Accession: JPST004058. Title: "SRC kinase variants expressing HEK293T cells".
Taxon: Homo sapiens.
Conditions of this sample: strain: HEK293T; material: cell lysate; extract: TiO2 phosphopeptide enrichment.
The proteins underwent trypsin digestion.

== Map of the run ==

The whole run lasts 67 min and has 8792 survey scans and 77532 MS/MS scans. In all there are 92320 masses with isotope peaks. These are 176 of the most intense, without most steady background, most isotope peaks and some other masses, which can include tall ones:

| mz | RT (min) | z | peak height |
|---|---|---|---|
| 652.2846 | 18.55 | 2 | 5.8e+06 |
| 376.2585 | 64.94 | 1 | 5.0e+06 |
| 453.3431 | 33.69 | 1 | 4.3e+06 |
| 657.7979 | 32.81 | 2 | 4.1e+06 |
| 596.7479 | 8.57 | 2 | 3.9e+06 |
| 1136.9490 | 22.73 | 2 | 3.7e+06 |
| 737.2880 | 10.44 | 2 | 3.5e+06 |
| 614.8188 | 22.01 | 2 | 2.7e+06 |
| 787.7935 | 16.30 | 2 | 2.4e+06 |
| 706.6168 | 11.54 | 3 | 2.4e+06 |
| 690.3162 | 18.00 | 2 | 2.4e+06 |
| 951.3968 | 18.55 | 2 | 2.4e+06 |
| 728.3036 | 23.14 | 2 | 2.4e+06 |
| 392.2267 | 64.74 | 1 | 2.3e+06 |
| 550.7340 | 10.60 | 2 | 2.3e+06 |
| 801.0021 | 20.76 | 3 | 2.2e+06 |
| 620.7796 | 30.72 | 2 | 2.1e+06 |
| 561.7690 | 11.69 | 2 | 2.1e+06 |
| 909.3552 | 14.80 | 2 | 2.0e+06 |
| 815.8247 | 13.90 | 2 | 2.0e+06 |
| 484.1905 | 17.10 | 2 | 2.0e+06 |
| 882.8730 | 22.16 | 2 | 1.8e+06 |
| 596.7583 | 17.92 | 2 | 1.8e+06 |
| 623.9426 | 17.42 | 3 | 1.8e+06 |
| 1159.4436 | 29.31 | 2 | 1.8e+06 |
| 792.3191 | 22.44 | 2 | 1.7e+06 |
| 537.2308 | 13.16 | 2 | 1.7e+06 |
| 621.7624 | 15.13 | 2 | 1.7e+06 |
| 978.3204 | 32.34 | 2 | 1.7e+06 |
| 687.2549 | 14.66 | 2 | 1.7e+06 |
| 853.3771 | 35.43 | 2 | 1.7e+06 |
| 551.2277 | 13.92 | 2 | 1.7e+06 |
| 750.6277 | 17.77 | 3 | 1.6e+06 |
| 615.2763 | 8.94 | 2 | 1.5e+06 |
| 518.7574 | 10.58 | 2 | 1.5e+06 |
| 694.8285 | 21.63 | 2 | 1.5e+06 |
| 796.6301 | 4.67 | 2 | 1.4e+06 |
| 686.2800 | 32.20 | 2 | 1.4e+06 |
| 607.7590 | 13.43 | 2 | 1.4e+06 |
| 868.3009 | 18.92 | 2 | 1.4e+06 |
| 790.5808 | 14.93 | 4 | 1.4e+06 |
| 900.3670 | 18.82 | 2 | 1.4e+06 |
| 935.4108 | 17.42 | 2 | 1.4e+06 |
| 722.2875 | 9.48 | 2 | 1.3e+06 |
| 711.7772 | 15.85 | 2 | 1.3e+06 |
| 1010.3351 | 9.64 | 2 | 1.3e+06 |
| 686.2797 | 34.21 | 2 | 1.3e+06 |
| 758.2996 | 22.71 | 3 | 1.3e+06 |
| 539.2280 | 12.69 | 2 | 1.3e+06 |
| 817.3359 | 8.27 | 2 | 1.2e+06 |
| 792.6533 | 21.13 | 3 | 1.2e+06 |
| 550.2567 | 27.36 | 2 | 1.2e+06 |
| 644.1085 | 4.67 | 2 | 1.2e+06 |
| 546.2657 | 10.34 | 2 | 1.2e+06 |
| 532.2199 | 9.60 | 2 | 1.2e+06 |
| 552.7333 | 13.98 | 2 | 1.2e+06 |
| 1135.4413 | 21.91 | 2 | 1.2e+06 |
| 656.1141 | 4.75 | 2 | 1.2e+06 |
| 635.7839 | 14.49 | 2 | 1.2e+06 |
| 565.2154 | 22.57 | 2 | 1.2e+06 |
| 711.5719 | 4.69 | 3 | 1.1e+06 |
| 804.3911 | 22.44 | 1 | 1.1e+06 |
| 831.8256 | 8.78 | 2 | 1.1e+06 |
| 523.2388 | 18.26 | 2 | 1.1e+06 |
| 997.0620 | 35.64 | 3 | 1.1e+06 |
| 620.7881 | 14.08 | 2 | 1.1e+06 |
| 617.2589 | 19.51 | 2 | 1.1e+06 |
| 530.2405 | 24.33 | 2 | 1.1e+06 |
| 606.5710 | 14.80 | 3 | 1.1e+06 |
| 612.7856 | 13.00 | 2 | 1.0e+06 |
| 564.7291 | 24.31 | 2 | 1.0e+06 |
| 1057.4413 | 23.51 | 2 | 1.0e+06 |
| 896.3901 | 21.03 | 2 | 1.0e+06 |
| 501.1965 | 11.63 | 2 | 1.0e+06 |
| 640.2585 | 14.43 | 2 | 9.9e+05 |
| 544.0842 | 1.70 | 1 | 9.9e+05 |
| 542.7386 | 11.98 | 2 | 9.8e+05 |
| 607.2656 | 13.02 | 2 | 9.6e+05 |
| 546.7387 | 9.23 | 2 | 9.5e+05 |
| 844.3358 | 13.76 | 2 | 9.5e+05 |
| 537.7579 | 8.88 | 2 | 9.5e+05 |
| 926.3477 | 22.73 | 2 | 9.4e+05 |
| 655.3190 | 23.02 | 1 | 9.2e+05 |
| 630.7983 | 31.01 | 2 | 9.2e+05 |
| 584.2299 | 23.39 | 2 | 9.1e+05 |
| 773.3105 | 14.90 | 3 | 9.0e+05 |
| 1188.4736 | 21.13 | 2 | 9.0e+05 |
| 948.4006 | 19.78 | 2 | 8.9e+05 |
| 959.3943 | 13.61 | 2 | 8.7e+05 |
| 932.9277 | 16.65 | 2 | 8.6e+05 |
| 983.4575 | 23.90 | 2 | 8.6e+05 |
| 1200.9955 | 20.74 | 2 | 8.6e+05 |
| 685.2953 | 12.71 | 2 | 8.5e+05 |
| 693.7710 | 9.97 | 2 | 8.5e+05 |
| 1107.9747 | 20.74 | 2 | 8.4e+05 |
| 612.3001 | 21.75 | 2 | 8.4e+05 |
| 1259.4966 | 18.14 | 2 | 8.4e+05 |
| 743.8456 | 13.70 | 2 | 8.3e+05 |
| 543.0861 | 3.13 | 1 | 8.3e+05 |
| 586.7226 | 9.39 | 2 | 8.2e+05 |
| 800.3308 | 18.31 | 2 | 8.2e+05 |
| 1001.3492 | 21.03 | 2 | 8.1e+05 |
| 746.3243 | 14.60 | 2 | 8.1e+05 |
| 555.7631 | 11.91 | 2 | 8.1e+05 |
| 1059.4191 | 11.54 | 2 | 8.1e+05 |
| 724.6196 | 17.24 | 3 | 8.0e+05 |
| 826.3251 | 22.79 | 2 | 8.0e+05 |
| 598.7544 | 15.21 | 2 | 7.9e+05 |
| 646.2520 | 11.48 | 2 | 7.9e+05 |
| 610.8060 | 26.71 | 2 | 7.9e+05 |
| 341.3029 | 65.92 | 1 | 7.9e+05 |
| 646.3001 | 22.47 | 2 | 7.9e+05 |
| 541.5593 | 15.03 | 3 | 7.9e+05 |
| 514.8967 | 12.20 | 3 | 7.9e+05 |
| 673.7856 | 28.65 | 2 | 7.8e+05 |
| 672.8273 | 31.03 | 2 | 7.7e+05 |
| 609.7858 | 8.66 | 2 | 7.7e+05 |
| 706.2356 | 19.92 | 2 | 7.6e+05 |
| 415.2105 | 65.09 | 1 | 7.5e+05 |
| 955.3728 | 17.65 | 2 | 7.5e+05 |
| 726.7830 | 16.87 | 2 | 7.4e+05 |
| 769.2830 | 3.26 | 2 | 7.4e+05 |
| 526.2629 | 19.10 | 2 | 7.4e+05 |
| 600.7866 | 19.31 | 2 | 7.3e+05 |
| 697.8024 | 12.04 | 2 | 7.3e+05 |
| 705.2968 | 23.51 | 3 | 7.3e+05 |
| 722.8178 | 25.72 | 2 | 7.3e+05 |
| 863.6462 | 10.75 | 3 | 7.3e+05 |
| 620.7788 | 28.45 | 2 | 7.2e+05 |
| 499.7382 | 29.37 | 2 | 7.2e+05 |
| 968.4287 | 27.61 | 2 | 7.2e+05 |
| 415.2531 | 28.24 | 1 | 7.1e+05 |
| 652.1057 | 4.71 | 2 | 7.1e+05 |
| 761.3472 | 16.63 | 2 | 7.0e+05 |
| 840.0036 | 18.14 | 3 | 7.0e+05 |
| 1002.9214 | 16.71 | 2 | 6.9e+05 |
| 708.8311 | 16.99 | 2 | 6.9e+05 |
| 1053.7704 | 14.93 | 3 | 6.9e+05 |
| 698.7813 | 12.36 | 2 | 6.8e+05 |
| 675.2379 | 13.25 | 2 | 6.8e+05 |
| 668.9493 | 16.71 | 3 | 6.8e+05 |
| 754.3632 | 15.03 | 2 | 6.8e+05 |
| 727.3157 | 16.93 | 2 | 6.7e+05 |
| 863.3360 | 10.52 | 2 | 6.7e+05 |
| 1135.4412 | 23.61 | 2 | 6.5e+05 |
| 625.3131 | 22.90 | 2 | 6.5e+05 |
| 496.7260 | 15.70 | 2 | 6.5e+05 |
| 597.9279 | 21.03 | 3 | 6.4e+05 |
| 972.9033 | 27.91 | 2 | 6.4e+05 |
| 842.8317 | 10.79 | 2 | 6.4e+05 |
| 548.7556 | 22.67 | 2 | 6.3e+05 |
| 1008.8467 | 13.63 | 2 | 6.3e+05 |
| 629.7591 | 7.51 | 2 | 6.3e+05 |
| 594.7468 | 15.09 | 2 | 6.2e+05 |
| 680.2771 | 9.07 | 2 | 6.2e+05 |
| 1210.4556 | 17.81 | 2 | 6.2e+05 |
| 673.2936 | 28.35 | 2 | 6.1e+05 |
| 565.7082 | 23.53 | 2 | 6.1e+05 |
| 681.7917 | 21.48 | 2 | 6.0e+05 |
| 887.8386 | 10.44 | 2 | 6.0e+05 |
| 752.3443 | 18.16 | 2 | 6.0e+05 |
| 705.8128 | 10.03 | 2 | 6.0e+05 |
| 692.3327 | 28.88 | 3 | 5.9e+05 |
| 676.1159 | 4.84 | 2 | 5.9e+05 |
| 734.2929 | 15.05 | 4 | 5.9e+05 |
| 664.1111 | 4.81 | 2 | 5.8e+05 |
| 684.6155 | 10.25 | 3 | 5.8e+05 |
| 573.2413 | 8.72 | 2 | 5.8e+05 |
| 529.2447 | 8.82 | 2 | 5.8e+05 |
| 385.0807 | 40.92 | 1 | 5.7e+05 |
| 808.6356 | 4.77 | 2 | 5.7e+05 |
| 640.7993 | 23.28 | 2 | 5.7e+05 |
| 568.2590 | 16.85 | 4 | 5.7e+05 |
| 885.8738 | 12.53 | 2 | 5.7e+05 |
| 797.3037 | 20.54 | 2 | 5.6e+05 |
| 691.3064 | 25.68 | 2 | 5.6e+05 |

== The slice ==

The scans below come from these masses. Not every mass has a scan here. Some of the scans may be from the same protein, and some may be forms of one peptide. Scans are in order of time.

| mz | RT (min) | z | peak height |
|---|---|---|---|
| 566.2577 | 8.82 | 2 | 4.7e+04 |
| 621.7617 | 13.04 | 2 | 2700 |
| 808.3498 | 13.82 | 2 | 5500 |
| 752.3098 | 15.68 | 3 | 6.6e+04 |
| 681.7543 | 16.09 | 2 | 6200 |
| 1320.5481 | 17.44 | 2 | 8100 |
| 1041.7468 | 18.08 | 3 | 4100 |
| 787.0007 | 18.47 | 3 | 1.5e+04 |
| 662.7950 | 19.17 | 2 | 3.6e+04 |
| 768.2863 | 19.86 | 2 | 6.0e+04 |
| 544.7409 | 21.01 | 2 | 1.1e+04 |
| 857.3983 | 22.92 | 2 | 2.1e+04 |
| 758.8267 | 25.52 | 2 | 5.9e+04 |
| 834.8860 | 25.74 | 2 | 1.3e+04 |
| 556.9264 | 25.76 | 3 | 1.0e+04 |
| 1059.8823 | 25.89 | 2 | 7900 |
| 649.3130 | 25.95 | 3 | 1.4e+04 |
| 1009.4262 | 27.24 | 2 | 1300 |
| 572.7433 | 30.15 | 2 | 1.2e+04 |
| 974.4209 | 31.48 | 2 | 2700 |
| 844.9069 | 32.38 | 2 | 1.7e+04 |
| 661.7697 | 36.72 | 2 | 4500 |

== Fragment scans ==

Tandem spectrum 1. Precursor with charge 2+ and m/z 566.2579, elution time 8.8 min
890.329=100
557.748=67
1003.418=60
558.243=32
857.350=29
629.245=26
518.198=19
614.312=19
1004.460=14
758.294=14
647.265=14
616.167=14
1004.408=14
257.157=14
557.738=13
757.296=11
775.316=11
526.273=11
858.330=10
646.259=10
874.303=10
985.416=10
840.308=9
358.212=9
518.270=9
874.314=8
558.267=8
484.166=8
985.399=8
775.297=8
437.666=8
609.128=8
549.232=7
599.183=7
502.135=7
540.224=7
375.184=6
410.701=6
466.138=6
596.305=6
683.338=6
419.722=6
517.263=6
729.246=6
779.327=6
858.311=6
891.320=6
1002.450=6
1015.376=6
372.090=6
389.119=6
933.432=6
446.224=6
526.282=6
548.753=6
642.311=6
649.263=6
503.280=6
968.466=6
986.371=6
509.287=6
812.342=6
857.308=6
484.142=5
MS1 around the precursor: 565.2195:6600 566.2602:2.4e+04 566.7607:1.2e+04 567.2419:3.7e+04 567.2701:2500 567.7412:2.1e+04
Proposed peptide: KLDEQY[+79.9663]QK, 0.99
Source protein: Prefoldin subunit 3 (VBP1, P61758)
Ion assignments: 517.263 [p-H3PO4(2+)], 518.198 [y3], 557.748 [p-NH3(2+)], 596.305 [b5-H2O], 614.312 [b5], 616.167 [int DEQY[+79.9663]], 646.259 [y4], 757.296 [y5-H2O], 775.297 [y5], 840.308 [b6-NH3], 857.350 [b6], 890.329 [y6], 985.399 [b7], 986.371 [y7-NH3], 1003.418 [y7]

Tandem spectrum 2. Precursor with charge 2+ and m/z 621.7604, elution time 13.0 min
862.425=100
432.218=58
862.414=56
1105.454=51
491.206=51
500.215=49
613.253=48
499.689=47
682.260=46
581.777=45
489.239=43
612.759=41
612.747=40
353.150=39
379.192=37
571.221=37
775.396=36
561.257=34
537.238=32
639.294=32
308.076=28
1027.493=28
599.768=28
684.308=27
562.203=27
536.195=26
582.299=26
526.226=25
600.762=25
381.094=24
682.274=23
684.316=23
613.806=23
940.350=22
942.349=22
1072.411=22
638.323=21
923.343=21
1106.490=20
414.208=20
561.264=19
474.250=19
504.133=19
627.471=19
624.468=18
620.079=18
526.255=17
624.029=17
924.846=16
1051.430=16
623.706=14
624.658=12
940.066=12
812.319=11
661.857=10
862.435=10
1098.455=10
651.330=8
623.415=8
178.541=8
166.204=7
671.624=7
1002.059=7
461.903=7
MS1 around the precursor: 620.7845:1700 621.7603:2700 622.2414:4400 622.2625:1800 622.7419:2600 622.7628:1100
Proposed peptide: HY[+79.9663]STLEEQR, 0.99
Source protein: Golgin subfamily A member 1 (GOLGA1, Q92805)
Ion assignments: 379.192 [y6-H2O(2+)], 381.094 [b2], 414.208 [y3-H2O], 432.218 [y3], 561.264 [y4], 612.759 [p-H2O(2+)], 613.253 [p-NH3(2+)], 682.260 [b5], 775.396 [y6], 862.425 [y7], 940.350 [b7], 1105.454 [y8]

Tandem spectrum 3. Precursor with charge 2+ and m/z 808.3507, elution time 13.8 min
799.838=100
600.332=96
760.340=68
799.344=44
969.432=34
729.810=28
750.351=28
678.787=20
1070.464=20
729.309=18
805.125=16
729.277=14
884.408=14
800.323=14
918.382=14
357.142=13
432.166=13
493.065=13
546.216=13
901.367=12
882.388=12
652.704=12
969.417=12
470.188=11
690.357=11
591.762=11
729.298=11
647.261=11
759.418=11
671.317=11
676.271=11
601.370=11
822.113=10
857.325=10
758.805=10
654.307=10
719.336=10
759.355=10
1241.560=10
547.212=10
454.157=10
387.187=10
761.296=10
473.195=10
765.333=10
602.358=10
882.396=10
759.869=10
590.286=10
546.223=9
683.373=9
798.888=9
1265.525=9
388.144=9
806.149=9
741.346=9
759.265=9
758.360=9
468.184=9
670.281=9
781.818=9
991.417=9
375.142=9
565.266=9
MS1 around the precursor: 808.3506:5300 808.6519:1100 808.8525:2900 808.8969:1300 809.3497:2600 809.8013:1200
Proposed peptide: SATDGNTSTT[+79.9663]PPTSAK, 0.80 or SATDGNTST[+79.9663]TPPTSAK, 0.15
The doubt is over which residue is modified.
Source protein: Cullin-4B (CUL4B, Q13620)
Ion assignments under the best match: 357.142 [b4-H2O], 388.144 [int TDGN], 432.166 [b5], 546.216 [b6], 600.332 [y6], 647.261 [b7], 670.281 [y13-NH3(2+)], 678.787 [y13(2+)], 683.373 [y7-H3PO4], 729.309 [y14(2+)], 729.810 [y14(2+) 13C], 759.355 [p-H3PO4(2+)], 799.344 [p-H2O(2+)], 799.838 [p-NH3(2+)], 882.396 [y8], 918.382 [b10-H3PO4], 969.432 [y9], 1070.464 [y10], 1241.560 [y12]

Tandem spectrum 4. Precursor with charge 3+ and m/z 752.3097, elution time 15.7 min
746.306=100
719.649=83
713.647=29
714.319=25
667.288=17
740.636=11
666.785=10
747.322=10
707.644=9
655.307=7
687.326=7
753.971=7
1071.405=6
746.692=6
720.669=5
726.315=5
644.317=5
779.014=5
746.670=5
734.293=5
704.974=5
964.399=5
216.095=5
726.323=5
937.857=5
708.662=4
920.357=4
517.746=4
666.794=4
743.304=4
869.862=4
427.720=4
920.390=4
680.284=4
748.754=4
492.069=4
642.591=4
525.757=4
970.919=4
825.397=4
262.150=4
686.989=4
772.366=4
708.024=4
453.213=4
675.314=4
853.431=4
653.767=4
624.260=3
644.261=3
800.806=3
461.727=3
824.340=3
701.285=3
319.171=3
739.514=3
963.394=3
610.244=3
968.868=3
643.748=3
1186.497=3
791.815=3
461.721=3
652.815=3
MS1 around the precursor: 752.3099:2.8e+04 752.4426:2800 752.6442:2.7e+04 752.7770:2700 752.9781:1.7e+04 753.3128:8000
Proposed peptide: ESLSTHTS[+79.9663]PSQS[+79.9663]PNSVHGSR, 0.75 or ESLSTHT[+79.9663]SPSQS[+79.9663]PNSVHGSR, 0.10 or ESLSTHTS[+79.9663]PSQSPNS[+79.9663]VHGSR, 0.05
The doubt is over which residue is modified.
Source protein: Rabenosyn-5 (RBSN, Q9H1K0)
Ion assignments under the best match: 216.095 [int SQ], 262.150 [y2], 319.171 [y3], 461.721 [b9-H3PO4(2+)], 461.727 [y9-H3PO4(2+)], 525.757 [y10-H3PO4(2+)], 642.591 [y17(3+)], 655.307 [b6], 666.785 [y12(2+)], 680.284 [y18(3+)], 701.285 [b13-H3PO4(2+)], 719.649 [p-H3PO4(3+)], 746.306 [p-H2O(3+)], 791.815 [y14-H2O(2+)], 800.806 [y14(2+)], 853.431 [y8], 963.394 [y17(2+)], 968.868 [b17(2+)], 970.919 [y18-H3PO4(2+)]

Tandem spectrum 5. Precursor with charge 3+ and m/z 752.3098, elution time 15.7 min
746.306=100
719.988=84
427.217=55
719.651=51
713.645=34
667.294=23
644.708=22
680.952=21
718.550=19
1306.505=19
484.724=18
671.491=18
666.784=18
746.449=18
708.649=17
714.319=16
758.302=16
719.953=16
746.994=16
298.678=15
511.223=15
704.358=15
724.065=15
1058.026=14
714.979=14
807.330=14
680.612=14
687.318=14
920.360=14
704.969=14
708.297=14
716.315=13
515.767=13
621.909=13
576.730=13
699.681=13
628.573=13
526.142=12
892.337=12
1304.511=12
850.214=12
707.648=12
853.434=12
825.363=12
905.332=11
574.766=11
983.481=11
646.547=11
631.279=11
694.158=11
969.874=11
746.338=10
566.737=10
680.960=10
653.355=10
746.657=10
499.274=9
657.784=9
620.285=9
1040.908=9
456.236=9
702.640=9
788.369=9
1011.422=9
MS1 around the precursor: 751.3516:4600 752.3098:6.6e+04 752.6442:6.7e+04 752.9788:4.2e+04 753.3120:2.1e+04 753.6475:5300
Proposed peptide: ESLS[+79.9663]THTSPSQS[+79.9663]PNSVHGSR, 0.20 or ESLSTHTS[+79.9663]PSQS[+79.9663]PNSVHGSR, 0.15 or ES[+79.9663]LSTHTSPSQS[+79.9663]PNSVHGSR, 0.10 or ESLST[+79.9663]HTSPSQS[+79.9663]PNSVHGSR, 0.05 or anything else, 0.50
The doubt is over which residue is modified.
Source protein: Rabenosyn-5 (RBSN, Q9H1K0), if the peptide is right
Ion assignments under the best match: 427.217 [y8(2+)], 456.236 [y4], 657.784 [y12-H2O(2+)], 666.784 [y12(2+)], 719.651 [p-H3PO4(3+)], 719.988 [p-H3PO4(3+) 13C], 746.306 [p-H2O(3+)], 758.302 [b14-H3PO4(2+)], 825.363 [b8-H3PO4], 853.434 [y8], 905.332 [b8-H2O], 1011.422 [y18-NH3(2+)], 1040.908 [b19(2+)], 1304.511 [b12-H3PO4]

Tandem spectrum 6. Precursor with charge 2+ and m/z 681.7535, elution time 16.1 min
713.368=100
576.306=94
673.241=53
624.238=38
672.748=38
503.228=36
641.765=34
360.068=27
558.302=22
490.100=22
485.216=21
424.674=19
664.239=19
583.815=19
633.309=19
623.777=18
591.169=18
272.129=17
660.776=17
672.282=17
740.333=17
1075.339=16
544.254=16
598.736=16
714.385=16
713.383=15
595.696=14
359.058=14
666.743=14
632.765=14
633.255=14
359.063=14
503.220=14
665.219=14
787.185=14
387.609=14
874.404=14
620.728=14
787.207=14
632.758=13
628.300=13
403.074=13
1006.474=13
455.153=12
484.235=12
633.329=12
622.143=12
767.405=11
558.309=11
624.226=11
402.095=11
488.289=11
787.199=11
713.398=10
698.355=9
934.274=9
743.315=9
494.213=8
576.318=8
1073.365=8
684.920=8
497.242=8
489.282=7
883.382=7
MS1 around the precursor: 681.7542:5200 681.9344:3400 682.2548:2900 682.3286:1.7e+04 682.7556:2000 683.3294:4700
Proposed peptide: DY[+79.9663]MC[+57.0215]HSSLNR, 0.99
Source protein: Zinc finger protein 709 (ZNF709, Q8N972)
Ion assignments: 359.063 [b2], 489.282 [y4], 490.100 [b3], 494.213 [y8-NH3(2+)], 558.302 [y5-H2O], 576.306 [y5], 624.238 [y9(2+)], 632.765 [p-H3PO4(2+)], 672.748 [p-H2O(2+)], 673.241 [p-NH3(2+)], 713.368 [y6], 787.199 [b5]

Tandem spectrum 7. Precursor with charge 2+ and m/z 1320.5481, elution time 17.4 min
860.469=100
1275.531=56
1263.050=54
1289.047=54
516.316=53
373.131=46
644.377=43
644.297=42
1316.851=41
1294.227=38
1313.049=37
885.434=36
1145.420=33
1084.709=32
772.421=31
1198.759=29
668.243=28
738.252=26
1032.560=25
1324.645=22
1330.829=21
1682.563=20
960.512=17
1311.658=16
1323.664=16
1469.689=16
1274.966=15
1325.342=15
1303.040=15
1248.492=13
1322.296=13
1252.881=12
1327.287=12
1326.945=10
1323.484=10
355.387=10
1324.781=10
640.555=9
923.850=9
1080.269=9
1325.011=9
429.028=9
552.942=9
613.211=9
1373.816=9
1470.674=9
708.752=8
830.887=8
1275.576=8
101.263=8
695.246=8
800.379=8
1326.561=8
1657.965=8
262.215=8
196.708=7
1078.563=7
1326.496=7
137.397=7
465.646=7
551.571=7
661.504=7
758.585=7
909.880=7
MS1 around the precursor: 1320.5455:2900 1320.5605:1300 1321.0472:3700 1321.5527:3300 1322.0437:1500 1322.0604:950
Proposed peptide: M[+15.9949]AEESSSSSSSSS[+79.9663]PTAATSQQQQLK, 0.25 or M[+15.9949]AEESSSSSSSSSPT[+79.9663]AATSQQQQLK, 0.15 or M[+15.9949]AEESSSSSSSS[+79.9663]SPTAATSQQQQLK, 0.05 or anything else, 0.55
The doubt is over which residue is modified.
Source protein: Cullin-4B (CUL4B, Q13620), if the peptide is right
Ion assignments under the best match: 516.316 [y4], 644.377 [y5], 738.252 [b7], 772.421 [y6], 960.512 [y8]

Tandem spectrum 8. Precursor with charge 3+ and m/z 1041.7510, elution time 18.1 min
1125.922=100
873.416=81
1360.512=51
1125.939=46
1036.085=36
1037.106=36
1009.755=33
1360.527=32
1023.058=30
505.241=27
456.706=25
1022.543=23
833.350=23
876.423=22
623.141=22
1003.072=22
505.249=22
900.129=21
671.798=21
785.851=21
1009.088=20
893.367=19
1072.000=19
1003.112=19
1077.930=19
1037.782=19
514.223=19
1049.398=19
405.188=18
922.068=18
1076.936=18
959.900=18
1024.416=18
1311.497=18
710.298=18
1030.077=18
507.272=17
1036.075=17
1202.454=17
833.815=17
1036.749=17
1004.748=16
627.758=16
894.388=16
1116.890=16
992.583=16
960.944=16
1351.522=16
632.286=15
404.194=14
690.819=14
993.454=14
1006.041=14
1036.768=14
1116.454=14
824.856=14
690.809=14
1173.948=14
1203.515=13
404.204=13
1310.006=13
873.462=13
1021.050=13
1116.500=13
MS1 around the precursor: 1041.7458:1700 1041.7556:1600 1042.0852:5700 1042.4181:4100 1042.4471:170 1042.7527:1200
Proposed peptide: HSSNSSSGPVSSSSATQSS[+79.9663]SSDVDSDATPC[+57.0215]K, 0.10 or HSSNSSSGPVSSSSATQS[+79.9663]SSSDVDSDATPC[+57.0215]K, 0.10 or HSSNSSSGPVSSSSATQSSS[+79.9663]SDVDSDATPC[+57.0215]K, 0.05 or HSSNSSSGPVSSSSATQSSSS[+79.9663]DVDSDATPC[+57.0215]K, 0.05 or anything else, 0.70
The doubt is over which residue is modified.
Source protein: Isoform 3 of Terminal nucleotidyltransferase 4B (TENT4B, Q8NDF8-3) (or a close relative), if the peptide is right
Ion assignments under the best match: 404.194 [y3], 505.241 [y4], 514.223 [b11(2+)], 785.851 [b17-H2O(2+)], 893.367 [y8], 959.900 [b21-H3PO4(2+)], 1009.088 [p-H3PO4(3+)], 1036.075 [p-NH3(3+)], 1310.006 [b27(2+)], 1351.522 [b28-H2O(2+)], 1360.527 [b28(2+)]

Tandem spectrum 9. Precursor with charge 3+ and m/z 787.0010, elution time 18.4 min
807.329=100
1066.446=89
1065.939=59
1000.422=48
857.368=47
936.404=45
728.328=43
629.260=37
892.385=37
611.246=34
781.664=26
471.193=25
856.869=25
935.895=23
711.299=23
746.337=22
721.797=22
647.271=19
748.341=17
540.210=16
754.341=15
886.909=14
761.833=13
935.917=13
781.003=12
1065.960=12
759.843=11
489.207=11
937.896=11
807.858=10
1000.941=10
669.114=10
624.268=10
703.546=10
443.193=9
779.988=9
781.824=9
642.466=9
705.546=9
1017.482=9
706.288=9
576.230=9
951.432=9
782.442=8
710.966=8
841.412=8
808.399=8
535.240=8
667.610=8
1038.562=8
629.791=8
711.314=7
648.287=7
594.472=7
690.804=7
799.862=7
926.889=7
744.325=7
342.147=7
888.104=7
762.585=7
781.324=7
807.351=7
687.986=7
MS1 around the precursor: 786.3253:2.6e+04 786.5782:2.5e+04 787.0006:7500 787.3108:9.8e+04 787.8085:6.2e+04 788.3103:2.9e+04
Proposed peptide: EVMESAVGNSSGSGQNEES[+79.9663]PRK, 0.80 or anything else, 0.20
Source protein: F-box only protein 28 (FBXO28, Q9NVF7), if the peptide is right
Ion assignments: 342.147 [b3-H2O], 471.193 [b4-H2O], 489.207 [b4], 576.230 [b5], 629.260 [b6-H2O], 647.271 [b6], 710.966 [y20(3+)], 721.797 [y13(2+)], 728.328 [b7-H2O], 746.337 [b7], 754.341 [p-H3PO4(3+)], 781.003 [p-H2O(3+)], 781.324 [p-NH3(3+)], 807.329 [y15(2+)], 841.412 [y7-H3PO4], 856.869 [y16(2+)], 857.368 [y16(2+) 13C], 886.909 [y18-H3PO4(2+)], 892.385 [y17(2+)], 926.889 [y18-H2O(2+)], 935.895 [y18(2+)], 936.404 [y18(2+) 13C], 951.432 [y19-H3PO4(2+)], 1000.422 [y19(2+)], 1065.939 [y20(2+)], 1066.446 [y20(2+) 13C]

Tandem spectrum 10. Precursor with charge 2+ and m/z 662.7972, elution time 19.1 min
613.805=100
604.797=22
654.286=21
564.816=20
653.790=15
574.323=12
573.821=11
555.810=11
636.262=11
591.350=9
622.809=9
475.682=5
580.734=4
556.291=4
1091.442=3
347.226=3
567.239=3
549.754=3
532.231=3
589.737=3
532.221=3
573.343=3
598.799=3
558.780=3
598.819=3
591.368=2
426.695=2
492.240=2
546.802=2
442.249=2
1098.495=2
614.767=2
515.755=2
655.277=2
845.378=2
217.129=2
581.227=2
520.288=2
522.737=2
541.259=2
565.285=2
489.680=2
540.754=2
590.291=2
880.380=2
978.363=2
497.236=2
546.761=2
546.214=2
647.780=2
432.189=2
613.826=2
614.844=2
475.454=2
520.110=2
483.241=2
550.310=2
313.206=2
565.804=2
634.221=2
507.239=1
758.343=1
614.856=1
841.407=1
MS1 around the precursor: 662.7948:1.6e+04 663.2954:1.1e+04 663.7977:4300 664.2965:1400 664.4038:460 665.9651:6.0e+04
Proposed peptide: RRS[+79.9663]SS[+79.9663]PFLSK, 0.80 or RRSS[+79.9663]S[+79.9663]PFLSK, 0.20
The doubt is over which residue is modified.
Source protein: Cyclin-dependent kinase 12 (CDK12, Q9NYV4)
Ion assignments under the best match: 313.206 [b2], 347.226 [y3], 489.680 [b7(2+)], 497.236 [b8-H3PO4(2+)], 540.754 [b9-H3PO4(2+)], 541.259 [b9-H3PO4(2+) 13C], 567.239 [b4], 573.343 [y5-H2O], 574.323 [y5-NH3], 580.734 [b9-H2O(2+)], 581.227 [b9-NH3(2+)], 589.737 [b9(2+)], 591.350 [y5], 613.805 [p-H3PO4(2+)], 636.262 [b5-H3PO4], 653.790 [p-H2O(2+)], 654.286 [p-NH3(2+)], 758.343 [y6], 845.378 [y7], 880.380 [b7-H3PO4], 978.363 [b7], 1091.442 [b8]

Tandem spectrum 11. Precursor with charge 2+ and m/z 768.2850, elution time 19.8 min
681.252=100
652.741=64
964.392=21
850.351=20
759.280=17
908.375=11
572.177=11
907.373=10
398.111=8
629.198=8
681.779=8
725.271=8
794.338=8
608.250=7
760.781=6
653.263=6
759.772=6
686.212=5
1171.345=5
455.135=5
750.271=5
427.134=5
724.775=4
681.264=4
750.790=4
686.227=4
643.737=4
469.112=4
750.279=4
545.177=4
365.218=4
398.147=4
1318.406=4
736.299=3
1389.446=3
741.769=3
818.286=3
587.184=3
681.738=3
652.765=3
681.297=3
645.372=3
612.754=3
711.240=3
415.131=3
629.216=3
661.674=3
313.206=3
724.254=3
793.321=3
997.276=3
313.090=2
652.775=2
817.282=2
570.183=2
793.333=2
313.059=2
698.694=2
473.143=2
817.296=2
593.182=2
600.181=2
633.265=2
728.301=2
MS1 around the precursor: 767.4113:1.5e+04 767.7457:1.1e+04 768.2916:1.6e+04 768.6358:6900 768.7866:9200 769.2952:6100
Proposed peptide: no reliable match

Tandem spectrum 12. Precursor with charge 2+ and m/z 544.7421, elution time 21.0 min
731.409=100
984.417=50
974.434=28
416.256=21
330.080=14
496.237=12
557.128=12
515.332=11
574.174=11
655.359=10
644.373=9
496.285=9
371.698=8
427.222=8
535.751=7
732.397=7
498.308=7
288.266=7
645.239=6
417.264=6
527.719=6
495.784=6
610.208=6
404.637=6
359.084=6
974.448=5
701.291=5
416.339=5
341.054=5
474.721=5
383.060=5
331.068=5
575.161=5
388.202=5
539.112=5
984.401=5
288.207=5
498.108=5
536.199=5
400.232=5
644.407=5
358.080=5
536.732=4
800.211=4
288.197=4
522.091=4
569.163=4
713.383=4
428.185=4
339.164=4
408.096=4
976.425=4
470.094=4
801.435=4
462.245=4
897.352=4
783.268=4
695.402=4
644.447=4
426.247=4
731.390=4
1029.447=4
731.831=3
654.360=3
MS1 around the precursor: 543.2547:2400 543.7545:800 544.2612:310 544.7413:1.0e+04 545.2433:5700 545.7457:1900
Proposed peptide: NY[+79.9663]SEVQIR, 0.99
Source protein: Progesterone-induced-blocking factor 1 (PIBF1, Q8WXW3)
Ion assignments: 288.207 [y2], 330.080 [a2], 331.068 [int Y[+79.9663]S], 341.054 [b2-NH3], 358.080 [b2], 416.256 [y3], 498.308 [y4-NH3], 515.332 [y4], 557.128 [b4-NH3], 644.373 [y5], 731.409 [y6], 783.268 [b6-H2O], 974.434 [y7]

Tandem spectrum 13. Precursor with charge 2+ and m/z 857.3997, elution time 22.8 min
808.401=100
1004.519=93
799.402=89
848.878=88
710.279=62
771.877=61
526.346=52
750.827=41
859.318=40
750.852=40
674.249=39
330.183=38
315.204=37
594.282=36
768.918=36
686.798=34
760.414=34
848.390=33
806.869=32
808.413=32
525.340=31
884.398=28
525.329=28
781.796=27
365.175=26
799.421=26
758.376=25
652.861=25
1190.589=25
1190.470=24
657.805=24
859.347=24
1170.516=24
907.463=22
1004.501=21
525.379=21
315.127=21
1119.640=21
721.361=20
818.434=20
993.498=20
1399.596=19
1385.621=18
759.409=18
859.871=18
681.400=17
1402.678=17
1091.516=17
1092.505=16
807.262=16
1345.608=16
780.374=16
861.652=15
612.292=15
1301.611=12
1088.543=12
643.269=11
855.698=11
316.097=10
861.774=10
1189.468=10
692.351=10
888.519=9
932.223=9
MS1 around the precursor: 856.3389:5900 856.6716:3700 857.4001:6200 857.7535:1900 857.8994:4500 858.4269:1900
Proposed peptide: TLNAET[+79.9663]PKSS[+79.9663]PLPAK, 0.75 or TLNAET[+79.9663]PKS[+79.9663]SPLPAK, 0.15 or T[+79.9663]LNAETPKSS[+79.9663]PLPAK, 0.05
The doubt is over which residue is modified.
Source protein: 7SK snRNA methylphosphate capping enzyme (MEPCE, Q7L2J0)
Ion assignments under the best match: 315.204 [y3], 525.340 [y5], 612.292 [b6-H3PO4], 681.400 [y7-H3PO4], 692.351 [y6], 710.279 [b6], 806.869 [y14(2+)], 808.413 [p-H3PO4(2+)], 848.390 [p-H2O(2+)], 848.878 [p-NH3(2+)], 907.463 [y8], 1004.519 [y9], 1189.468 [b10], 1301.611 [b12-H3PO4], 1385.621 [y12], 1399.596 [b12]

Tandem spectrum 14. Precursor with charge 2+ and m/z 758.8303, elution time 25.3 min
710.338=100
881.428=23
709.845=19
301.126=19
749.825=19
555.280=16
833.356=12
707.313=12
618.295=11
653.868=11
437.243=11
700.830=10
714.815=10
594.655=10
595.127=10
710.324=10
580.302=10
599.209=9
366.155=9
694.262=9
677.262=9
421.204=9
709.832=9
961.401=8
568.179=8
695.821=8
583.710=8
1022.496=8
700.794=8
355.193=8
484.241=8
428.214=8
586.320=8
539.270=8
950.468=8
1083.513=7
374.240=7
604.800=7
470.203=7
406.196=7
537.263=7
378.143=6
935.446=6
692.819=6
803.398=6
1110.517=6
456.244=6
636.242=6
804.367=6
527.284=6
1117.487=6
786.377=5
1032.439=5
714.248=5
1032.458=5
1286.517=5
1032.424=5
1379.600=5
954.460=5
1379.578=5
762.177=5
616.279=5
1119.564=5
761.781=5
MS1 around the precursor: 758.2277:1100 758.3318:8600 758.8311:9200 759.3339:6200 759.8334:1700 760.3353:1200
Proposed peptide: HYTFASGS[+79.9663]PDNIK, 0.85 or anything else, 0.15
Source protein: Pleiotropic regulator 1 (PLRG1, O43660)
Ion assignments: 301.126 [b2], 374.240 [y3], 586.320 [y5], 677.262 [b12-NH3(2+)], 707.313 [b6], 709.832 [p-H3PO4(2+)], 749.825 [p-H2O(2+)], 833.356 [b8-H3PO4], 1379.578 [y12]

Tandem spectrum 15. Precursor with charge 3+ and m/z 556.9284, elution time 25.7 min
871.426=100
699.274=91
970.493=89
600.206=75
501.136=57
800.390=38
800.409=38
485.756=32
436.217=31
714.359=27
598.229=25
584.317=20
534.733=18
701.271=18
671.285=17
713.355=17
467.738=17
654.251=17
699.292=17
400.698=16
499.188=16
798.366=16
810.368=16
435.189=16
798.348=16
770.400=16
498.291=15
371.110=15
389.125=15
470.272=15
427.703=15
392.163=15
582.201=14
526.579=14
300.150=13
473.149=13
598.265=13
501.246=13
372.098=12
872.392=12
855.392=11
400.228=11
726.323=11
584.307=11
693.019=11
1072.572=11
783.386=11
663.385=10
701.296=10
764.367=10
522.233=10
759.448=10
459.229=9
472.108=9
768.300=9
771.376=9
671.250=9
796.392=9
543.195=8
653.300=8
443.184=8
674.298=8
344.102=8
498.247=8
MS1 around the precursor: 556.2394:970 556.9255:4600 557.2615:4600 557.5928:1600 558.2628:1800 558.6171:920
Proposed peptide: GY[+79.9663]AEVVVASENSVHK, 0.99
Source protein: Cleavage and polyadenylation specificity factor subunit 7 (CPSF7, Q8N684)
Ion assignments: 344.102 [a3], 372.098 [b3], 400.698 [y7(2+)], 427.703 [y8-NH3(2+)], 436.217 [y8(2+)], 470.272 [y4], 485.756 [y9(2+)], 501.136 [b4], 582.201 [b5-H2O], 584.317 [y5], 600.206 [b5], 699.274 [b6], 713.355 [y6], 798.348 [b7], 800.390 [y7], 871.426 [y8], 970.493 [y9]

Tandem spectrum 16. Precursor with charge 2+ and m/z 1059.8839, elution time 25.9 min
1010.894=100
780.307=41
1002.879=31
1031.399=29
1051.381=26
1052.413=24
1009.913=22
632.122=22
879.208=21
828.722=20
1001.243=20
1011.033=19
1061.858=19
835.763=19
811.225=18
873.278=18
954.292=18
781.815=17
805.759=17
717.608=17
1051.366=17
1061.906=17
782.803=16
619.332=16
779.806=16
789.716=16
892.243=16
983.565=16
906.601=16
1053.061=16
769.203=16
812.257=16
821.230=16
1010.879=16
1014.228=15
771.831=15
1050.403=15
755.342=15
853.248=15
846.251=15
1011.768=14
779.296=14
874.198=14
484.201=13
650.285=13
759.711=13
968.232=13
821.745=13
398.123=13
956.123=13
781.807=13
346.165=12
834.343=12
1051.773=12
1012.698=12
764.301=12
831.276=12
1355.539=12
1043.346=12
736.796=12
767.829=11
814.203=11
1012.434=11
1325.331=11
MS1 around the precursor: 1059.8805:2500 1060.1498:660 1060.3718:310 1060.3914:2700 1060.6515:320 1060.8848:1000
Proposed peptide: NNWSFDHEEES[+79.9663]EGDTDK, 0.35 or NNWSFDHEEESEGDT[+79.9663]DK, 0.25 or anything else, 0.40
The doubt is over which residue is modified.
Source protein: Sentrin-specific protease 6 (SENP6, Q9GZR1), if the peptide is right
Ion assignments under the best match: 346.165 [y3-NH3], 484.201 [b4-H2O], 764.301 [b6], 812.257 [b13-H2O(2+)], 831.276 [y7], 1002.879 [y16(2+)], 1010.894 [p-H3PO4(2+)], 1051.366 [p-NH3(2+)]

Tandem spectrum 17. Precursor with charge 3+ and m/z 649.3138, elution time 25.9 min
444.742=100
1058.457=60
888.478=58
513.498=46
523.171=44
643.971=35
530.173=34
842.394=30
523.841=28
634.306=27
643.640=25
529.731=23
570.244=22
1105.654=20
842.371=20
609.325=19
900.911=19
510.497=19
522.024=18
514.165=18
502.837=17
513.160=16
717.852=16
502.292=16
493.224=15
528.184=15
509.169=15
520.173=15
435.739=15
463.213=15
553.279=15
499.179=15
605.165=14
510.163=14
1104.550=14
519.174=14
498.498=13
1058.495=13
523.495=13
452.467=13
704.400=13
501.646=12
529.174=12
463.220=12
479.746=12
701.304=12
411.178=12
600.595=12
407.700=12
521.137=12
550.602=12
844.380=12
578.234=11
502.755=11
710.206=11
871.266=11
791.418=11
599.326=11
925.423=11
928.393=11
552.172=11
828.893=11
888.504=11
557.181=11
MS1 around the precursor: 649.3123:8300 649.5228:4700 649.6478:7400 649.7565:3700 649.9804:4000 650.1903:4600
Proposed peptide: NSGAEAAQLSERTAQEQR, 0.60 or anything else, 0.40
Source protein: NHS-like protein 1 (NHSL1, Q5SYE7), if the peptide is right
Ion assignments: 435.739 [y7-H2O(2+)], 444.742 [y7(2+)], 609.325 [y10(2+)], 643.640 [p-NH3(3+)], 643.971 [p-NH3(3+) 13C], 842.394 [b9], 888.478 [y7], 1058.495 [b11], 1104.550 [y9]

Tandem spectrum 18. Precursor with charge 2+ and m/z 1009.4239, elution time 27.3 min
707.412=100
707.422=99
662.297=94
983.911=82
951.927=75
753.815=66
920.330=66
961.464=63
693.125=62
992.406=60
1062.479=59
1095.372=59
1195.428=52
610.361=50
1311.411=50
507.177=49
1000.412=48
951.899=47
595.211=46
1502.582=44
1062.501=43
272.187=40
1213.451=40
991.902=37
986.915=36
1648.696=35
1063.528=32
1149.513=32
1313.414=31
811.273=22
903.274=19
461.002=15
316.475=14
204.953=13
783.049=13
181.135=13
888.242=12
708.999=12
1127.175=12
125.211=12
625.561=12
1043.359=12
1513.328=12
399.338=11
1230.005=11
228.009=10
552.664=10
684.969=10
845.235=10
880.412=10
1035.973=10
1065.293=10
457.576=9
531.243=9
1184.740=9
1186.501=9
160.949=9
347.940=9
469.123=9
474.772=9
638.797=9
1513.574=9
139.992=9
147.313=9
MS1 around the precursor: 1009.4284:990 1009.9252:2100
Proposed peptide: EDFDSTSSSSST[+79.9663]PPLQPR, 0.50 or EDFDSTSSSSS[+79.9663]TPPLQPR, 0.25 or EDFDSTSSSS[+79.9663]STPPLQPR, 0.10 or anything else, 0.15
The doubt is over which residue is modified.
Source protein: Cullin-4B (CUL4B, Q13620)
Ion assignments under the best match: 507.177 [b4], 610.361 [y5], 662.297 [y12(2+)], 707.422 [y6], 1000.412 [p-H2O(2+)], 1043.359 [b10], 1062.501 [y9], 1149.513 [y10], 1213.451 [b12-H3PO4], 1311.411 [b12], 1648.696 [b16-H3PO4]

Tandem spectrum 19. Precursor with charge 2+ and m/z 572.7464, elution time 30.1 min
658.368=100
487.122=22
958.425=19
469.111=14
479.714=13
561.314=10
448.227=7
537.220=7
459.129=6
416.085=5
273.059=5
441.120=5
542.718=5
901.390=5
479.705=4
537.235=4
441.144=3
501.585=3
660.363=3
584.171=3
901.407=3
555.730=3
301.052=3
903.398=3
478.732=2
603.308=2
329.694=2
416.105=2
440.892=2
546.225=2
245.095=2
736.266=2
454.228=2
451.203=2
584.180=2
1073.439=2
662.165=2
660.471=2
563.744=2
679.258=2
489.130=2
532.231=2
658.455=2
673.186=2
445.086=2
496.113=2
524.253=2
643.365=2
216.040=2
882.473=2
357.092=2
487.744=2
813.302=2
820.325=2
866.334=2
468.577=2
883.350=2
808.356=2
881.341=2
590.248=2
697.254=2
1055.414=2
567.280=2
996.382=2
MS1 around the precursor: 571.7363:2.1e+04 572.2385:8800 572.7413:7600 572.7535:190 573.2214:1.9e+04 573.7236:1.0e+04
Proposed peptide: ADGY[+79.9663]PIWSR, 0.99
Source protein: Telomeric repeat-binding factor 2-interacting protein 1 (TERF2IP, Q9NYB0)
Ion assignments: 216.040 [imm. Y(ph)], 329.694 [y5(2+)], 416.085 [int DGY[+79.9663]], 448.227 [y3], 451.203 [y6(2+)], 459.129 [a4], 469.111 [b4-H2O], 479.714 [y7(2+)], 487.122 [b4], 537.220 [y8(2+)], 561.314 [y4], 563.744 [p-H2O(2+)], 584.171 [b5], 658.368 [y5], 679.258 [b6-H2O], 697.254 [b6], 883.350 [b7], 901.390 [y6], 958.425 [y7], 1055.414 [y8-H2O], 1073.439 [y8]

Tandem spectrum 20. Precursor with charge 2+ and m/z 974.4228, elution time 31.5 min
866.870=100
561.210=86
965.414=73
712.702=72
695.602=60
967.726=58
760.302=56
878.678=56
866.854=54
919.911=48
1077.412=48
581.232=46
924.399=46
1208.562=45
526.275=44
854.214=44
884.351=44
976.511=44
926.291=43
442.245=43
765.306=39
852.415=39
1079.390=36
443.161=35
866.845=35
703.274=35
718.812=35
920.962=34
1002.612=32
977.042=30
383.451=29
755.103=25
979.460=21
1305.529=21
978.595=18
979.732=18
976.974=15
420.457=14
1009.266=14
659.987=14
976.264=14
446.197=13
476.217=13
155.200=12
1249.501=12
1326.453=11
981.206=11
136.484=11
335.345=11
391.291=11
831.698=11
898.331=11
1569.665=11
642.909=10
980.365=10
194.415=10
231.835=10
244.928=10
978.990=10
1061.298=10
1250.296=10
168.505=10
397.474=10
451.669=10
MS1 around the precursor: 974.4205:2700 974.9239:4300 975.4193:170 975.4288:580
Proposed peptide: unassigned

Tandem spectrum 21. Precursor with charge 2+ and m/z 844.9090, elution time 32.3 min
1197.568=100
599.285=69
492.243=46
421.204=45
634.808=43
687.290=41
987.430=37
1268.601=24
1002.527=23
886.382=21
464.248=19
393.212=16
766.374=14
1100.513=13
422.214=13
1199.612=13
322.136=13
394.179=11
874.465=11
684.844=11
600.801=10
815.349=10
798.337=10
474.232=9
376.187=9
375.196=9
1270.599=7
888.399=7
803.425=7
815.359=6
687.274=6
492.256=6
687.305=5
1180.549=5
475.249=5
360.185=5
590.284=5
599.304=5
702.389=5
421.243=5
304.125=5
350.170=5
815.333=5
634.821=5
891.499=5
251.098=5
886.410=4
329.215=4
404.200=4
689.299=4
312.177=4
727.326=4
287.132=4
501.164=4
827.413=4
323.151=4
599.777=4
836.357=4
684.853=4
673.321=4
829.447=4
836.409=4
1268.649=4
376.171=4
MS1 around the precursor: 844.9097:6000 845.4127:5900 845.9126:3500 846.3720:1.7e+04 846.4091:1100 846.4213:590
Proposed peptide: ASYVAPLTAQPATY[+79.9663]R, 0.99
Source protein: RNA-binding protein 14 (RBM14, Q96PK6)
Ion assignments: 304.125 [b3-H2O], 322.136 [b3], 350.170 [int SYV], 393.212 [a4], 421.204 [b4], 464.248 [a5], 474.232 [b5-H2O], 492.243 [b5], 590.284 [y10-H2O(2+)], 599.285 [y10(2+)], 634.808 [y11(2+)], 687.290 [y5], 702.389 [b7], 803.425 [b8], 815.349 [y6], 836.409 [p-NH3(2+)], 874.465 [b9], 886.382 [y7], 987.430 [y8], 1002.527 [b10], 1100.513 [y9], 1180.549 [y10-NH3], 1197.568 [y10], 1268.601 [y11]

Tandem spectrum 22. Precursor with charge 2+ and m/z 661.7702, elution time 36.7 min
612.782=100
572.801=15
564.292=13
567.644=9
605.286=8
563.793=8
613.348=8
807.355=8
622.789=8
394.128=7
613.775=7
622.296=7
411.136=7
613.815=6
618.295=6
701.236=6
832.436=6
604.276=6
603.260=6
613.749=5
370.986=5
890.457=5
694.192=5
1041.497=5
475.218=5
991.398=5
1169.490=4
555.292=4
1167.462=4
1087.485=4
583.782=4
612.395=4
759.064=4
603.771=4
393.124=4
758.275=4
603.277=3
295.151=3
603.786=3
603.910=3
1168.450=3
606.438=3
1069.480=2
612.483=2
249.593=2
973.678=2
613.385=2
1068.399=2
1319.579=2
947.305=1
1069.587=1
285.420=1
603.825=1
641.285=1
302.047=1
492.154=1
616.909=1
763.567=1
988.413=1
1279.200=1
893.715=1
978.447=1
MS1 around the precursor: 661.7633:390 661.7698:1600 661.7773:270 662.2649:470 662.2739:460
Proposed peptide: no peptide assigned

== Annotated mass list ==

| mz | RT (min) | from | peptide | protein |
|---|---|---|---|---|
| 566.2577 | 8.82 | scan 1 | KLDEQY[+79.9663]QK | VBP1 |
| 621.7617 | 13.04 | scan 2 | HY[+79.9663]STLEEQR | GOLGA1 |
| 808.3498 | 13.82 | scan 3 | SATDGNTSTT[+79.9663]PPTSAK (site uncertain) | CUL4B |
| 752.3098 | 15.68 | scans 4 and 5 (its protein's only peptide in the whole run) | ESLSTHTS[+79.9663]PSQS[+79.9663]PNSVHGSR (site uncertain) | RBSN (rests on one peptide) |
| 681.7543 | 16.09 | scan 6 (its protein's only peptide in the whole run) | DY[+79.9663]MC[+57.0215]HSSLNR | ZNF709 (rests on one peptide) |
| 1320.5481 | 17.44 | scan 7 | M[+15.9949]AEESSSSSSSSS[+79.9663]PTAATSQQQQLK (only a guess) | CUL4B, if the peptide is right |
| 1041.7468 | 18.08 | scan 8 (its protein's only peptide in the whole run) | HSSNSSSGPVSSSSATQSS[+79.9663]SSDVDSDATPC[+57.0215]K (only a guess) | TENT4B (or a close relative), if the peptide is right (rests on one peptide) |
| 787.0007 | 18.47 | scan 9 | EVMESAVGNSSGSGQNEES[+79.9663]PRK (uncertain) | FBXO28, if the peptide is right |
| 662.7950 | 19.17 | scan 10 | RRS[+79.9663]SS[+79.9663]PFLSK (site uncertain) | CDK12 |
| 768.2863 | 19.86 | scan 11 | not assigned | - |
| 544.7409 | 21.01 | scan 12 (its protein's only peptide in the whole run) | NY[+79.9663]SEVQIR | PIBF1 (rests on one peptide) |
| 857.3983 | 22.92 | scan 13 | TLNAET[+79.9663]PKSS[+79.9663]PLPAK (site uncertain) | MEPCE |
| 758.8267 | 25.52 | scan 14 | HYTFASGS[+79.9663]PDNIK | PLRG1 |
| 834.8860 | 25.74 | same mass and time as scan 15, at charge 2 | GY[+79.9663]AEVVVASENSVHK | CPSF7 |
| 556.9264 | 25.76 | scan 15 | GY[+79.9663]AEVVVASENSVHK | CPSF7 |
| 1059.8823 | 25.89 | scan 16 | NNWSFDHEEES[+79.9663]EGDTDK (only a guess) | SENP6, if the peptide is right |
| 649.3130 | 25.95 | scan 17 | NSGAEAAQLSERTAQEQR (uncertain) | NHSL1, if the peptide is right |
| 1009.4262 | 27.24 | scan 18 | EDFDSTSSSSST[+79.9663]PPLQPR (site uncertain) | CUL4B |
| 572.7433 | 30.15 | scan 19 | ADGY[+79.9663]PIWSR | TERF2IP |
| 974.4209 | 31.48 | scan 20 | not assigned | - |
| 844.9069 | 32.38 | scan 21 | ASYVAPLTAQPATY[+79.9663]R | RBM14 |
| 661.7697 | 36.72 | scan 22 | not assigned | - |

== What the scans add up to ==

- Scans 3 and 18: 2 peptides of Cullin-4B (CUL4B, Q13620). These scans cover residues 40-55 and 74-91 of its 913 residues. Scan 7 may belong here too.